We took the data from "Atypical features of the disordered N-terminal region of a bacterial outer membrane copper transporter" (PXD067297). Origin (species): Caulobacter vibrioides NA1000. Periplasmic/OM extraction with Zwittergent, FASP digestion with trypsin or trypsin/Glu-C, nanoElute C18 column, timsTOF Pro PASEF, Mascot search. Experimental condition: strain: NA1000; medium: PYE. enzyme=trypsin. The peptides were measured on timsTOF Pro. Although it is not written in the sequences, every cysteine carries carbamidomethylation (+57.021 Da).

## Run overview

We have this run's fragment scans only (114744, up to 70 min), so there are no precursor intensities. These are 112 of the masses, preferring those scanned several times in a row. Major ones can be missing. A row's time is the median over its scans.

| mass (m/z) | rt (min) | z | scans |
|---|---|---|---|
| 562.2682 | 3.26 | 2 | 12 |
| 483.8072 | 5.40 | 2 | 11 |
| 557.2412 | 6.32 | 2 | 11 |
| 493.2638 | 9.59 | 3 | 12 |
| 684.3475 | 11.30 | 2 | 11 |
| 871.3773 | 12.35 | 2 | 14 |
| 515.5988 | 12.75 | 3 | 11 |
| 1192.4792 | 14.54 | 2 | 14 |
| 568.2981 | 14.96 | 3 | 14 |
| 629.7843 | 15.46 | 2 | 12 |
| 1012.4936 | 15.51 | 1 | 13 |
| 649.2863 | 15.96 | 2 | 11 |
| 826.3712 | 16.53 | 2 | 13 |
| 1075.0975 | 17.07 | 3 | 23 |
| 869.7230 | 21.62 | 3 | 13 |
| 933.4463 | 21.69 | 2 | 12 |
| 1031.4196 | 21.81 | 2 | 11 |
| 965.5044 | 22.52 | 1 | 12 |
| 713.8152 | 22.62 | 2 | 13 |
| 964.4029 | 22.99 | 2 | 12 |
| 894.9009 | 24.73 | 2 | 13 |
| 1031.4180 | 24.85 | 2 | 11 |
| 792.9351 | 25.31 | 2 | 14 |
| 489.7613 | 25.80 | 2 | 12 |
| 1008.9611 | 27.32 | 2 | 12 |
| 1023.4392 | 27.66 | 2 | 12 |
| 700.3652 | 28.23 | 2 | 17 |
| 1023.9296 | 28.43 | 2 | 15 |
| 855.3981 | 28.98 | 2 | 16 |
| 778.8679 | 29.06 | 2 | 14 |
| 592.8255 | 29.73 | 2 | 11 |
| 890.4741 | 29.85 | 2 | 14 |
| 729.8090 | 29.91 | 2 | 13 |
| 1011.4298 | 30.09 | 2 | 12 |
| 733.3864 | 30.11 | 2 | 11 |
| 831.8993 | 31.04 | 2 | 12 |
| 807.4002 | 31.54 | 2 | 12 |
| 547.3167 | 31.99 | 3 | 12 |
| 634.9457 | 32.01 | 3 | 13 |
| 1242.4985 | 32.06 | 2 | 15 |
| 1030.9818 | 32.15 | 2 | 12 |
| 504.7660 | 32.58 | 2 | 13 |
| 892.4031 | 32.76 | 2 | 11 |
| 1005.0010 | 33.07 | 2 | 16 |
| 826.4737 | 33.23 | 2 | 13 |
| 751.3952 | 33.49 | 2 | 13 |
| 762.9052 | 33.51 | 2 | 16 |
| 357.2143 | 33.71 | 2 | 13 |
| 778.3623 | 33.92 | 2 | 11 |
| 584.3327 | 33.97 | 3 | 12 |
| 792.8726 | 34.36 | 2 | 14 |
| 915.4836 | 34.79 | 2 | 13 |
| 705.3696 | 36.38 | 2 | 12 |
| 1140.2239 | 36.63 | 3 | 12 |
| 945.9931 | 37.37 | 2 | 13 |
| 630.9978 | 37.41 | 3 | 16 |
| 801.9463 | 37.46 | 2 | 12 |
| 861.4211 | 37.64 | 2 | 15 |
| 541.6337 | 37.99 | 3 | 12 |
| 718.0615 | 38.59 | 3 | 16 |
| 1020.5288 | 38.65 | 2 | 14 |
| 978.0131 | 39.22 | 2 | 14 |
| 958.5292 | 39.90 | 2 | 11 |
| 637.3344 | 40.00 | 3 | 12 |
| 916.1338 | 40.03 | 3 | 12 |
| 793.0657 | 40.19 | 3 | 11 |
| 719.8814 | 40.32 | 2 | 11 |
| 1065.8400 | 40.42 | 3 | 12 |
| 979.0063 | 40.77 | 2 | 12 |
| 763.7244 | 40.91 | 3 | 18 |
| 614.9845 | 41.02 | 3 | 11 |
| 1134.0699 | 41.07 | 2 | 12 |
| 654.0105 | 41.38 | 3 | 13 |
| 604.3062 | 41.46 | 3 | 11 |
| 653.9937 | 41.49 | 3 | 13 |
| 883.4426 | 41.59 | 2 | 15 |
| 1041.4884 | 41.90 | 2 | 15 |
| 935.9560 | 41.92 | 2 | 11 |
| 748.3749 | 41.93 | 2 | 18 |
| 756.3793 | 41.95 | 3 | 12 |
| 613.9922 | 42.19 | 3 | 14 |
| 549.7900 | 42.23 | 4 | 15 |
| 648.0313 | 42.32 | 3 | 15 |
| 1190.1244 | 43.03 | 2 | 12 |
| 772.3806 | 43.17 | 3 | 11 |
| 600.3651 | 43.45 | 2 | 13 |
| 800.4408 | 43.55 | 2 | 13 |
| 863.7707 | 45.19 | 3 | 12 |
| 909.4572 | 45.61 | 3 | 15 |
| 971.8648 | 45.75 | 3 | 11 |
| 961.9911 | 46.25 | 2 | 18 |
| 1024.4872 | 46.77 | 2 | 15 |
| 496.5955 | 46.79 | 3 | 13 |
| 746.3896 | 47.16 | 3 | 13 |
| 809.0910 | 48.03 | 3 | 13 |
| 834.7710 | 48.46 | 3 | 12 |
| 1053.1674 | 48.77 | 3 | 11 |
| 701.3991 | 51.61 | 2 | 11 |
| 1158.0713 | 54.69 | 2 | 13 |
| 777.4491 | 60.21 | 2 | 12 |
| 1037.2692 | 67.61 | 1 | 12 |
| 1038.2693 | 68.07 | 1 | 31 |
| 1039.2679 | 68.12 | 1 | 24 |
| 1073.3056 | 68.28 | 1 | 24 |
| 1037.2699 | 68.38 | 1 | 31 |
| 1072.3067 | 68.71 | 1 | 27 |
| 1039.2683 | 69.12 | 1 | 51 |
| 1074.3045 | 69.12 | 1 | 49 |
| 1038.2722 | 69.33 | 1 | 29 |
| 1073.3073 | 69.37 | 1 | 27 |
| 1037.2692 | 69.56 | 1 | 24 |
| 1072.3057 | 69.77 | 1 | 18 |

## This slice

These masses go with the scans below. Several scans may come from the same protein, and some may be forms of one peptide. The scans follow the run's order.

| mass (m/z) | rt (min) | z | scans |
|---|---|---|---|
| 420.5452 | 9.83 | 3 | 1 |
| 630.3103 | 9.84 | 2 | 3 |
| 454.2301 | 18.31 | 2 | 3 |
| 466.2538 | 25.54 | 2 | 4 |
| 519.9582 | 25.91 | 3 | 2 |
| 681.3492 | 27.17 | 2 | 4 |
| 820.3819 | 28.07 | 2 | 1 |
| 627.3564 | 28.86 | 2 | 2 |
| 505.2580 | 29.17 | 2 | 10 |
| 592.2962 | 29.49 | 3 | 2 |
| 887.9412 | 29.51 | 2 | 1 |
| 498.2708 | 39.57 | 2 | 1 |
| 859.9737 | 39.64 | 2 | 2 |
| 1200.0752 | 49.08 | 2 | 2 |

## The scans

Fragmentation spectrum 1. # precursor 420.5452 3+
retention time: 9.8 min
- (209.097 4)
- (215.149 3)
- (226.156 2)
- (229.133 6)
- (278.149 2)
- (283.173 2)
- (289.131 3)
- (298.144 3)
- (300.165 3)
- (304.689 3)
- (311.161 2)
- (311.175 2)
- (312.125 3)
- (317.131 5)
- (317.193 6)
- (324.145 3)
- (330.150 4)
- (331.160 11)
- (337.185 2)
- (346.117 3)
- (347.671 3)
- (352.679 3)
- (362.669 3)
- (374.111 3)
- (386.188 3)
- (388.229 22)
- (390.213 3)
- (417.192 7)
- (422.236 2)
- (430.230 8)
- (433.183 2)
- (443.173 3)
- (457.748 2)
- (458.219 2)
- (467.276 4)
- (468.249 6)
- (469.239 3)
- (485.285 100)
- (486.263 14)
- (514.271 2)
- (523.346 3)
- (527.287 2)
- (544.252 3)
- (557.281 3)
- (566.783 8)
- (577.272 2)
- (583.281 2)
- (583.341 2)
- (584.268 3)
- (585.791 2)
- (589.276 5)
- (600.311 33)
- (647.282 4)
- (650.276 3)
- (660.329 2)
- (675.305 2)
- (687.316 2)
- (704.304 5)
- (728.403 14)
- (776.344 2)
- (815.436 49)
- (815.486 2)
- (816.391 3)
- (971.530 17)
Leading candidate: AGCGVSKDPAAAR
P(correct): 0.99
From: peptidoglycan lytic exotransglycosylase (CCNA_03856, A0A0H3CDC9)
Peaks accounted for:
y(2)-NH3	229.13
y(3)-NH3	300.17
y(3)	317.19
SKD internal	331.16
b(4)	346.12
y(4)	388.23
VSKD internal	430.23
y(5)-NH3	468.25
y(5)	485.29
y(10)^2	486.26
y(11)-H2O^2	557.28
y(6)-NH3	583.28
y(12)-H2O^2	585.79
y(6)	600.31
y(7)	728.40
y(8)	815.44
y(10)	971.53

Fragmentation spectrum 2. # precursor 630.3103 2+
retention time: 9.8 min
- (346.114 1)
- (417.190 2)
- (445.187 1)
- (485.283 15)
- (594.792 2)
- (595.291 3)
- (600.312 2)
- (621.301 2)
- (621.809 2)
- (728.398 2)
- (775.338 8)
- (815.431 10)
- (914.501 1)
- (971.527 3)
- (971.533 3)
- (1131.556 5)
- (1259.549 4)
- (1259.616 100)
Same neutral mass as scan 1, in a different charge state and at about the same time. Recurring here: scan 1's b(4), y(5), y(6), y(7), y(8) and y(10).
Leading candidate: AGCGVSKDPAAAR
P(correct): 0.99
From: peptidoglycan lytic exotransglycosylase (CCNA_03856, A0A0H3CDC9)
Peaks accounted for:
b(4)	346.11
a(5)	417.19
b(5)	445.19
y(5)	485.28
y(12)^2	594.79
y(12)^2 iso1	595.29
y(6)	600.31
precursor-H2O^2	621.30
precursor-NH3^2	621.81
y(7)	728.40
b(8)	775.34
y(8)	815.43
y(9)	914.50
y(10)	971.53
y(11)	1131.56
precursor	1259.62

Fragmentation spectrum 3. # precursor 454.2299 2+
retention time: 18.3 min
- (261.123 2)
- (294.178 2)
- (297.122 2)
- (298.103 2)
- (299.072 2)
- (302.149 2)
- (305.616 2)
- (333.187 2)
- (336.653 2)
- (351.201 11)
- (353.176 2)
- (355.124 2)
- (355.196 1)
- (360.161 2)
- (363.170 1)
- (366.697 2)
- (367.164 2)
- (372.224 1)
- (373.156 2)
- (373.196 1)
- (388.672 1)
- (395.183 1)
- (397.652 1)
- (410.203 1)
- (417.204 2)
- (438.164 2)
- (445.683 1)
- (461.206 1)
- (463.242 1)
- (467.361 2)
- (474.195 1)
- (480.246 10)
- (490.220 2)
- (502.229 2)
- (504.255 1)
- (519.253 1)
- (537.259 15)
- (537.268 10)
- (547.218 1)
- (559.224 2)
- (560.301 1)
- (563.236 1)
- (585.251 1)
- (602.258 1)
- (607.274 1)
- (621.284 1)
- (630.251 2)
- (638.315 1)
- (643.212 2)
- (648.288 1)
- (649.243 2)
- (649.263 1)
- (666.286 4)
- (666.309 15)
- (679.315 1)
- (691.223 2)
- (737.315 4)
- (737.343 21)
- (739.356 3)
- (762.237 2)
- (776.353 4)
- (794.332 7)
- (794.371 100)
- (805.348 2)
Leading candidate: LGAEGEGFK
P(correct): 0.99
From: Acyl-CoA dehydrogenase, short-chain specific (CCNA_00436, A0A0H3C4N6)
Peaks accounted for:
y(2)	294.18
y(3)	351.20
b(4)-H2O	353.18
b(5)-H2O	410.20
y(4)	480.25
y(5)-H2O	519.25
y(5)	537.27
y(6)-H2O	648.29
y(6)	666.31
y(7)	737.34
y(8)-H2O	776.35
y(8)	794.37

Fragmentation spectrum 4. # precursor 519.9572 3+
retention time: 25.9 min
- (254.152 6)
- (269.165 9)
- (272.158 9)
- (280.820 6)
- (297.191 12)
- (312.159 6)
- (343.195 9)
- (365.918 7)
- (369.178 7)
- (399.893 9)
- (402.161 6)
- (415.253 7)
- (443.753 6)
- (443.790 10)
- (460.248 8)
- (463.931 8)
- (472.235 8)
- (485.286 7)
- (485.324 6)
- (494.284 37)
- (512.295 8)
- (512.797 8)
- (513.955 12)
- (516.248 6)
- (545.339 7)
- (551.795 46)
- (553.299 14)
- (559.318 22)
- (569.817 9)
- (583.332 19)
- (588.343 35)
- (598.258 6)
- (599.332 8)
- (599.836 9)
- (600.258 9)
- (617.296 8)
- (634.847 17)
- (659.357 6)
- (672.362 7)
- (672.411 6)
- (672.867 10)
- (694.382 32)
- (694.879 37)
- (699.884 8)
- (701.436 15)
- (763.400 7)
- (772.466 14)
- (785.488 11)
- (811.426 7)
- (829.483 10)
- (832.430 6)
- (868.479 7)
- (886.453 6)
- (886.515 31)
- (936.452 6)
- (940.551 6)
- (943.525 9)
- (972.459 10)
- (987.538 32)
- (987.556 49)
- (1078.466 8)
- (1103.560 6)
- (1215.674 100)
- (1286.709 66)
Leading candidate: AVTALDTGGAIKGEVR
P(correct): 0.99
From: peptidoglycan lytic exotransglycosylase (CCNA_03856, A0A0H3CDC9)
Peaks accounted for:
b(3)-H2O	254.15
b(3)	272.16
b(4)	343.20
y(8)^2	415.25
y(9)^2	443.75
y(4)	460.25
y(10)-H2O^2	485.29
y(10)^2	494.28
precursor-H2O^3	513.96
y(11)^2	551.80
b(6)-H2O	553.30
b(13)-NH3^2	569.82
y(5)	588.34
y(12)-H2O^2	599.33
y(12)-NH3^2	599.84
y(13)-H2O^2	634.85
b(7)	672.36
y(14)^2	694.38
y(14)^2 iso1	694.88
y(6)	701.44
y(7)	772.47
y(8)	829.48
y(9)	886.52
y(10)	987.56
y(12)	1215.67
y(13)	1286.71

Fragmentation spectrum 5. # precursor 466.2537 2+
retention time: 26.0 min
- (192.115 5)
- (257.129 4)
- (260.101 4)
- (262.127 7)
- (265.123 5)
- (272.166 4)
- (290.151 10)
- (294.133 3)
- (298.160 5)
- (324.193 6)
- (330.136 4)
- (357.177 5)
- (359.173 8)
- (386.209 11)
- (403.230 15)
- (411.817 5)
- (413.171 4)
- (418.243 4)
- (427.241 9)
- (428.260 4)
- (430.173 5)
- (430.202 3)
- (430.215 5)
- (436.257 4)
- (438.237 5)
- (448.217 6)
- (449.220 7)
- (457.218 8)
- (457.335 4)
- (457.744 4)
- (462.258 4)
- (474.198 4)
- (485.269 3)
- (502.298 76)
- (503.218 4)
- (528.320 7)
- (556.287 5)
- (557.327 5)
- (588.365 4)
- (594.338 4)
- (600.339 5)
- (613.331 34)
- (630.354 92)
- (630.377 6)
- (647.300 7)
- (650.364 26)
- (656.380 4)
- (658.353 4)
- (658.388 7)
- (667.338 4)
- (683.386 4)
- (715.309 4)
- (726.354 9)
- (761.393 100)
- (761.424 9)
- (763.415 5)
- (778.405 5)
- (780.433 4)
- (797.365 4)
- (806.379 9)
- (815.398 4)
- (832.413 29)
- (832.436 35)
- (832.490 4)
Leading candidate: VAMQVLDR
P(correct): 0.99
From: Acyl-CoA dehydrogenase, short-chain specific (CCNA_00436, A0A0H3C4N6)
Peaks accounted for:
y(2)	290.15
MQV internal	359.17
y(3)-NH3	386.21
y(3)	403.23
b(4)	430.22
precursor-NH3^2	457.74
y(4)-NH3	485.27
y(4)	502.30
y(5)-NH3	613.33
y(5)	630.35
y(6)	761.39
y(7)-NH3	815.40
y(7)	832.44

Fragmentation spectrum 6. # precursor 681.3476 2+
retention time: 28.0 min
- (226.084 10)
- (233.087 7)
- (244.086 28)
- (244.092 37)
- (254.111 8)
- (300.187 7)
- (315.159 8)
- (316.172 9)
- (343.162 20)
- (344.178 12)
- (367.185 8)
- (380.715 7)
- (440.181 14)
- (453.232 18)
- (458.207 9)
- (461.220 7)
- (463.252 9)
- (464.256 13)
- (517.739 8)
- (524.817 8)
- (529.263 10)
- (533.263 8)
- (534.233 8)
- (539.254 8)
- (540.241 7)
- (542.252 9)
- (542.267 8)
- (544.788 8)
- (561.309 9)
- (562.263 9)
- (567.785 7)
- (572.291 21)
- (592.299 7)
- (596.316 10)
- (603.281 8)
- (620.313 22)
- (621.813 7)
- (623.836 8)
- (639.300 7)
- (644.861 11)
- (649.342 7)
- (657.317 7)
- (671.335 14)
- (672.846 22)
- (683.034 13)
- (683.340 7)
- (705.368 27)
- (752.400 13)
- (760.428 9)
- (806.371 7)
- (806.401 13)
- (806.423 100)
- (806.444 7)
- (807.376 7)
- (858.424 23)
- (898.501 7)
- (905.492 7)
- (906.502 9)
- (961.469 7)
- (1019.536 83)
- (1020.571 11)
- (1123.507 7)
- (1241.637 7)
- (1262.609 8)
Leading candidate: DAGVNVTLEAASSK
P(correct): 0.99
From: Acyl-CoA dehydrogenase, short-chain specific (CCNA_00436, A0A0H3C4N6)
Peaks accounted for:
b(3)-H2O	226.08
b(3)	244.09
b(4)	343.16
TLE internal	344.18
b(5)-NH3	440.18
y(5)	463.25
b(6)-NH3	539.25
y(6)	592.30
y(13)^2	623.84
b(7)-H2O	639.30
b(7)	657.32
precursor-NH3^2	672.85
y(7)	705.37
b(8)-H2O	752.40
y(8)	806.42
y(9)	905.49
y(10)	1019.54

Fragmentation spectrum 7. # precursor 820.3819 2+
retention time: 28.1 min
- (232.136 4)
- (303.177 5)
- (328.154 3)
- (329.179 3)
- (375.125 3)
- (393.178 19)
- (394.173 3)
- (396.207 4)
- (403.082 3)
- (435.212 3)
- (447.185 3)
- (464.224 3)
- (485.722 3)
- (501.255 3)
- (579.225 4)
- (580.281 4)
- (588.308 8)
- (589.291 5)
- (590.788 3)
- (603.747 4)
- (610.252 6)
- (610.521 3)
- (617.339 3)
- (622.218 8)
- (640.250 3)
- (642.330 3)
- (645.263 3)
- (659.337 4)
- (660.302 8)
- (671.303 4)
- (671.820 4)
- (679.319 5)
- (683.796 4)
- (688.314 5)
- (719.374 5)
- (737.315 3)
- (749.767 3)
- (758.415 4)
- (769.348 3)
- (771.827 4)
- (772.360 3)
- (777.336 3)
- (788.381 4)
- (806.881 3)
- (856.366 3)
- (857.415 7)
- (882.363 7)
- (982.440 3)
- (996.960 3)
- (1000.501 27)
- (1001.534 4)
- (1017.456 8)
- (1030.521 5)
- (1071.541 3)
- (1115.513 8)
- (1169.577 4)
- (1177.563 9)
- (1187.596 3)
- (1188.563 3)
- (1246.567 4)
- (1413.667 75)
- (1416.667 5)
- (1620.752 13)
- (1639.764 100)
Leading candidate: ADLYM[Oxidation]GSGAVAGVEAGR
P(correct): 0.90
From: peptidoglycan lytic exotransglycosylase (CCNA_03856, A0A0H3CDC9)
Peaks accounted for:
y(3)	303.18
y(13)-H2O^2	580.28
y(6)	588.31
b(5)	610.25
y(7)	659.34
y(8)	758.42
b(9)	882.36
y(12)	1030.52
y(13)	1177.56
precursor	1639.76

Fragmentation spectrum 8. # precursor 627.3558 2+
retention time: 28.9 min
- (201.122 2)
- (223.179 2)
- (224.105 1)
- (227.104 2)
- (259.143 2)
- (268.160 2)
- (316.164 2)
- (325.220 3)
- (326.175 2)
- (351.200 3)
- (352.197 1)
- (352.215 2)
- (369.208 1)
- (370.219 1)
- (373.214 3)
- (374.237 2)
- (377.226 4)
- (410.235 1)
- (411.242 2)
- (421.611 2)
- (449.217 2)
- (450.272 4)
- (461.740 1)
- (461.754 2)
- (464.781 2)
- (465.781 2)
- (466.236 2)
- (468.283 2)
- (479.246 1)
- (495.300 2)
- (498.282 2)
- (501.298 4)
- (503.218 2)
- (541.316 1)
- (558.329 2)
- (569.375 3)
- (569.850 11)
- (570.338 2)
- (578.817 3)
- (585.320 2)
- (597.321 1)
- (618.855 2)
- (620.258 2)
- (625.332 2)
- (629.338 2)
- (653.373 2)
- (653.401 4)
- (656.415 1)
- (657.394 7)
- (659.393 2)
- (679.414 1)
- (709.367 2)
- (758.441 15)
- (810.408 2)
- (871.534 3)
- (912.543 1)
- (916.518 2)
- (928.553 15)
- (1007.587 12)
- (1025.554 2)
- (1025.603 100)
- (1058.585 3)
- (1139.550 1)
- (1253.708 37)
Leading candidate: DLPGLTVGKPEK
P(correct): 0.99
From: Acyl-CoA dehydrogenase, short-chain specific (CCNA_00436, A0A0H3C4N6)
Peaks accounted for:
a(2)	201.12
PE internal	227.10
b(3)	326.18
y(3)	373.21
y(9)^2	464.78
PGLTV internal	468.28
y(4)	501.30
y(5)	558.33
y(11)^2	569.85
b(6)	597.32
precursor-NH3^2	618.86
y(6)	657.39
y(7)	758.44
y(8)	871.53
y(9)	928.55
y(10)-H2O	1007.59
y(10)	1025.60

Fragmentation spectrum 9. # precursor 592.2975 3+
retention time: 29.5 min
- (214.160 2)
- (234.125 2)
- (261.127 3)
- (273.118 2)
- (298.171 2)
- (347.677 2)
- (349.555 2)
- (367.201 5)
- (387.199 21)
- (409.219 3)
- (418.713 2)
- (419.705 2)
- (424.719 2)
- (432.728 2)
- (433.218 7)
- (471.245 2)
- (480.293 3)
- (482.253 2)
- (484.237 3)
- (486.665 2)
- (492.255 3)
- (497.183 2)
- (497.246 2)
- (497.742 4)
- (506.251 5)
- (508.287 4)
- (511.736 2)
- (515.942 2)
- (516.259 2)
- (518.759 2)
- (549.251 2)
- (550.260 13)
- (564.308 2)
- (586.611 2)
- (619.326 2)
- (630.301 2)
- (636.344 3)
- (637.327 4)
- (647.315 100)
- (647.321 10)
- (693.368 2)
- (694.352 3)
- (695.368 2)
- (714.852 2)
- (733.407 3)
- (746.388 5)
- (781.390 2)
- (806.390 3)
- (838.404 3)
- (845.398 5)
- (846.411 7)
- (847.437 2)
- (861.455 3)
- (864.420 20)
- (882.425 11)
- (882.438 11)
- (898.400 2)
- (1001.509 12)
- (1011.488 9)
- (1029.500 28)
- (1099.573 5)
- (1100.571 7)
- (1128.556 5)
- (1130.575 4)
Leading candidate: ITGHVEGSTFVPYPDR
P(correct): 0.99
From: peptidoglycan lytic exotransglycosylase (CCNA_03856, A0A0H3CDC9)
Peaks accounted for:
y(2)-NH3	273.12
b(7)^2	347.68
y(3)	387.20
b(4)	409.22
a(5)	480.29
b(10)-H2O^2	506.25
b(5)	508.29
y(4)	550.26
precursor-NH3^3	586.61
b(6)-H2O	619.33
b(6)	637.33
y(5)	647.32
b(7)	694.35
y(6)	746.39
b(8)	781.39
b(9)-H2O	864.42
b(9)	882.43
a(10)	1001.51
b(10)-H2O	1011.49
b(10)	1029.50
a(11)	1100.57
b(11)	1128.56

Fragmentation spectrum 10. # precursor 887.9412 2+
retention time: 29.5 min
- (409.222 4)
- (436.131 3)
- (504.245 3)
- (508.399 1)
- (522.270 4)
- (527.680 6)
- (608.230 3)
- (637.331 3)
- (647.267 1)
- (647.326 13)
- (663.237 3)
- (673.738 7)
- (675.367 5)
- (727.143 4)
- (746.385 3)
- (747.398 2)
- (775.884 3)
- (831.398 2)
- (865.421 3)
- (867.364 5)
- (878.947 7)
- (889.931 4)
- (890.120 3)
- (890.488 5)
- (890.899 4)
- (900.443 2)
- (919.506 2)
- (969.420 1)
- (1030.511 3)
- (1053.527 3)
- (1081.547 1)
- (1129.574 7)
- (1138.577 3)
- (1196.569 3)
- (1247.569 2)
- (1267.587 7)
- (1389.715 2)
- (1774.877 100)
Same neutral mass as scan 9, at another charge and at about the same time. Shared peaks include that scan's b(4), b(6), y(5) and y(6).
Leading candidate: ITGHVEGSTFVPYPDR
P(correct): 0.90
From: peptidoglycan lytic exotransglycosylase (CCNA_03856, A0A0H3CDC9)
Peaks accounted for:
b(4)	409.22
b(6)	637.33
y(5)	647.33
y(6)	746.39
y(15)^2	831.40
precursor-H2O^2	878.95
y(9)	1081.55
y(11)	1267.59
precursor	1774.88

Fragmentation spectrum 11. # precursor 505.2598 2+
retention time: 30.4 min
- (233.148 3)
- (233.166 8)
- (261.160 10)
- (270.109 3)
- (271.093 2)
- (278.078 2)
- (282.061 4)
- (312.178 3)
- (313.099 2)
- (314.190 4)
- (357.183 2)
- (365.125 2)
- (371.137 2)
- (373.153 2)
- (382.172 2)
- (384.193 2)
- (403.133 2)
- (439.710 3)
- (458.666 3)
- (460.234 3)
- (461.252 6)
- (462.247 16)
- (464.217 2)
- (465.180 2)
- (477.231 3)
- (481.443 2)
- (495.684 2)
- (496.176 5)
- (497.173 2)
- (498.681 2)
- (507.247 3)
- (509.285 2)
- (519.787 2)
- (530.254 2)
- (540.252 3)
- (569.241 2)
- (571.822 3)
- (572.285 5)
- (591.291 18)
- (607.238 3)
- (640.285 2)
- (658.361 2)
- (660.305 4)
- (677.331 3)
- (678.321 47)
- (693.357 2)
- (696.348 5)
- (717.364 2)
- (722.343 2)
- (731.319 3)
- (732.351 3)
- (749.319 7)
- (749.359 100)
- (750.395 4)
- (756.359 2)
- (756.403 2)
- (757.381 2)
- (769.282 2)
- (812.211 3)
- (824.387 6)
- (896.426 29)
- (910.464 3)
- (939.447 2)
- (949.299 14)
Leading candidate: LFASEMVGR
P(correct): 0.99
From: Acyl-CoA dehydrogenase, short-chain specific (CCNA_00436, A0A0H3C4N6)
Peaks accounted for:
a(2)	233.17
b(2)	261.16
y(8)-H2O^2	439.71
y(4)	462.25
b(5)-H2O	530.25
y(5)	591.29
y(6)-H2O	660.31
y(6)	678.32
y(7)	749.36
y(8)	896.43

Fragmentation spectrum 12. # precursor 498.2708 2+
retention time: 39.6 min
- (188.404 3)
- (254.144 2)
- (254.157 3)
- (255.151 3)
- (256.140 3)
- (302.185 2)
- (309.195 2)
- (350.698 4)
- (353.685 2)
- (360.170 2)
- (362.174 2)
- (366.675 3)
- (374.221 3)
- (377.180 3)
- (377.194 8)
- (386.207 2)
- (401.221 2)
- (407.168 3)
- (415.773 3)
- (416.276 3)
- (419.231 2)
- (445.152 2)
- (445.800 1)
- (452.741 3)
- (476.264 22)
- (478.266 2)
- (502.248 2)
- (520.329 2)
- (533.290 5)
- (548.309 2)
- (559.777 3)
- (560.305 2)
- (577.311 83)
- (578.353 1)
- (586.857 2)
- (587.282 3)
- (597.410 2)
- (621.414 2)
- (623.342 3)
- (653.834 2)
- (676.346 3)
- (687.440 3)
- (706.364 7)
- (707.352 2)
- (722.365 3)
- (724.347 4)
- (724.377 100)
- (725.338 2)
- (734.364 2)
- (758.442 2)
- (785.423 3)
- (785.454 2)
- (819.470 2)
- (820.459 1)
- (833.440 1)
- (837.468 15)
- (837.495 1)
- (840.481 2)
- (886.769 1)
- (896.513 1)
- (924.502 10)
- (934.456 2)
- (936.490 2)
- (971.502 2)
Leading candidate: ASLFTVMAR
P(correct): 0.99
From: Acyl-CoA dehydrogenase, short-chain specific (CCNA_00436, A0A0H3C4N6)
Peaks accounted for:
y(6)-H2O^2	353.69
y(3)-NH3	360.17
y(3)	377.19
b(4)-H2O	401.22
b(4)	419.23
y(4)	476.26
y(5)	577.31
y(6)-H2O	706.36
y(6)-NH3	707.35
y(6)	724.38
y(7)-H2O	819.47
y(7)	837.47
y(8)	924.50

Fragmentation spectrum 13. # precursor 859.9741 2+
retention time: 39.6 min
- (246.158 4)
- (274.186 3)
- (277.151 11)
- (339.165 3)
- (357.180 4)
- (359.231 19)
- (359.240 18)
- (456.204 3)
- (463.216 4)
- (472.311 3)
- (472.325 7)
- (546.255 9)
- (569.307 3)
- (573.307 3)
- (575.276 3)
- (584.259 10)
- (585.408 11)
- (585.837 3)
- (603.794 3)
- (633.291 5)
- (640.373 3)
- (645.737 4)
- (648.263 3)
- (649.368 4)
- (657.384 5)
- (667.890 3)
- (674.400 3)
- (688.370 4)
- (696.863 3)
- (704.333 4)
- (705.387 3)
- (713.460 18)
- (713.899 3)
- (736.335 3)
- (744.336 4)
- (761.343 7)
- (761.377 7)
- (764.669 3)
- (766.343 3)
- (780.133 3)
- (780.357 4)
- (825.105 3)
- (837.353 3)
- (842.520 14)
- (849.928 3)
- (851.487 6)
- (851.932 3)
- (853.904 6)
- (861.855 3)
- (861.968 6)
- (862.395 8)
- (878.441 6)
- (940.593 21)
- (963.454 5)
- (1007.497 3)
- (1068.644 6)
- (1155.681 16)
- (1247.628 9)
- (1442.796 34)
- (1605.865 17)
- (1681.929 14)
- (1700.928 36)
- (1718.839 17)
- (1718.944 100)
Leading candidate: IYEGTSQVQQLIIAR
P(correct): 0.99
From: Acyl-CoA dehydrogenase, short-chain specific (CCNA_00436, A0A0H3C4N6)
Peaks accounted for:
y(2)	246.16
b(2)	277.15
y(3)	359.24
b(4)	463.22
y(4)	472.33
b(5)-H2O	546.26
y(5)	585.41
b(6)-H2O	633.29
y(12)^2	657.38
y(6)	713.46
b(7)-H2O	761.34
b(8)	878.44
y(8)	940.59
y(9)	1068.64
y(10)	1155.68
b(11)	1247.63
y(13)	1442.80
y(14)	1605.87
precursor	1718.94

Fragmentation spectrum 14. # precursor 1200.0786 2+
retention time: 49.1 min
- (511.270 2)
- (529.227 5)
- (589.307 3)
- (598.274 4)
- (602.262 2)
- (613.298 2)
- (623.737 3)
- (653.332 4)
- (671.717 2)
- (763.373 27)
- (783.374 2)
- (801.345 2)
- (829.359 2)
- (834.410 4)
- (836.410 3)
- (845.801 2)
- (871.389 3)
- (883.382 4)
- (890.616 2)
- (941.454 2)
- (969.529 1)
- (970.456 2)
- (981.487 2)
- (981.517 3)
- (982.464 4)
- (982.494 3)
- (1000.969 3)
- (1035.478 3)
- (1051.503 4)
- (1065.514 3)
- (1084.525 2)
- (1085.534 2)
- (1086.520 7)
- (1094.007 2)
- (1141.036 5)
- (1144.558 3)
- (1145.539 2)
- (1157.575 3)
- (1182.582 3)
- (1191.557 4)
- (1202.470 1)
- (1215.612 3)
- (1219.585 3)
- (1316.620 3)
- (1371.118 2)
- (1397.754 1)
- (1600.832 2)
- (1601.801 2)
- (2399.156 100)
Leading candidate: VEAVDGGGDGLLTAYFAPQYEAR
P(correct): 0.90
From: peptidoglycan lytic exotransglycosylase (CCNA_03856, A0A0H3CDC9)
Peaks accounted for:
y(6)	763.37
y(7)	834.41
b(11)	970.46
y(8)	981.49
y(19)^2	1000.97
b(12)-H2O	1065.51
y(9)	1144.56
precursor-NH3^2	1191.56
y(11)	1316.62
precursor	2399.16

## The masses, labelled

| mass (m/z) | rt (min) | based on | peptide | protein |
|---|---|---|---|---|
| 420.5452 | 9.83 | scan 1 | AGCGVSKDPAAAR | peptidoglycan lytic exotransglycosylase (A0A0H3CDC9) |
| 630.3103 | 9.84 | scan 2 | AGCGVSKDPAAAR | peptidoglycan lytic exotransglycosylase (A0A0H3CDC9) |
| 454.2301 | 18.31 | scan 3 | LGAEGEGFK | Acyl-CoA dehydrogenase, short-chain specific (A0A0H3C4N6) |
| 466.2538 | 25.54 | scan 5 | VAMQVLDR | Acyl-CoA dehydrogenase, short-chain specific (A0A0H3C4N6) |
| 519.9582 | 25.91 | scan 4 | AVTALDTGGAIKGEVR | peptidoglycan lytic exotransglycosylase (A0A0H3CDC9) |
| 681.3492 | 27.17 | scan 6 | DAGVNVTLEAASSK | Acyl-CoA dehydrogenase, short-chain specific (A0A0H3C4N6) |
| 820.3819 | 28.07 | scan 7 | ADLYM[Oxidation]GSGAVAGVEAGR | peptidoglycan lytic exotransglycosylase (A0A0H3CDC9) |
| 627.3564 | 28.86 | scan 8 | DLPGLTVGKPEK | Acyl-CoA dehydrogenase, short-chain specific (A0A0H3C4N6) |
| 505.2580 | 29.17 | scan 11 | LFASEMVGR | Acyl-CoA dehydrogenase, short-chain specific (A0A0H3C4N6) |
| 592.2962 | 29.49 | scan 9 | ITGHVEGSTFVPYPDR | peptidoglycan lytic exotransglycosylase (A0A0H3CDC9) |
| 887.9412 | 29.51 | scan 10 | ITGHVEGSTFVPYPDR | peptidoglycan lytic exotransglycosylase (A0A0H3CDC9) |
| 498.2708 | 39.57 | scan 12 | ASLFTVMAR | Acyl-CoA dehydrogenase, short-chain specific (A0A0H3C4N6) |
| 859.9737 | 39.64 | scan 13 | IYEGTSQVQQLIIAR | Acyl-CoA dehydrogenase, short-chain specific (A0A0H3C4N6) |
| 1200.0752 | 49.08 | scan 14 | VEAVDGGGDGLLTAYFAPQYEAR | peptidoglycan lytic exotransglycosylase (A0A0H3CDC9) |

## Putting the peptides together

- Scans 1, 2, 4, 7, 9, 10 and 14: 5 peptides of peptidoglycan lytic exotransglycosylase (CCNA_03856, A0A0H3CDC9). These scans cover residues 84-96, 122-144, 179-194 and 349-381 of its 395 residues.
- Scans 3, 5, 6, 8, 11, 12 and 13: 7 peptides of Acyl-CoA dehydrogenase, short-chain specific (CCNA_00436, A0A0H3C4N6). These scans cover residues 162-170, 189-200, 225-241, 307-329 and 361-375 of its 382 residues.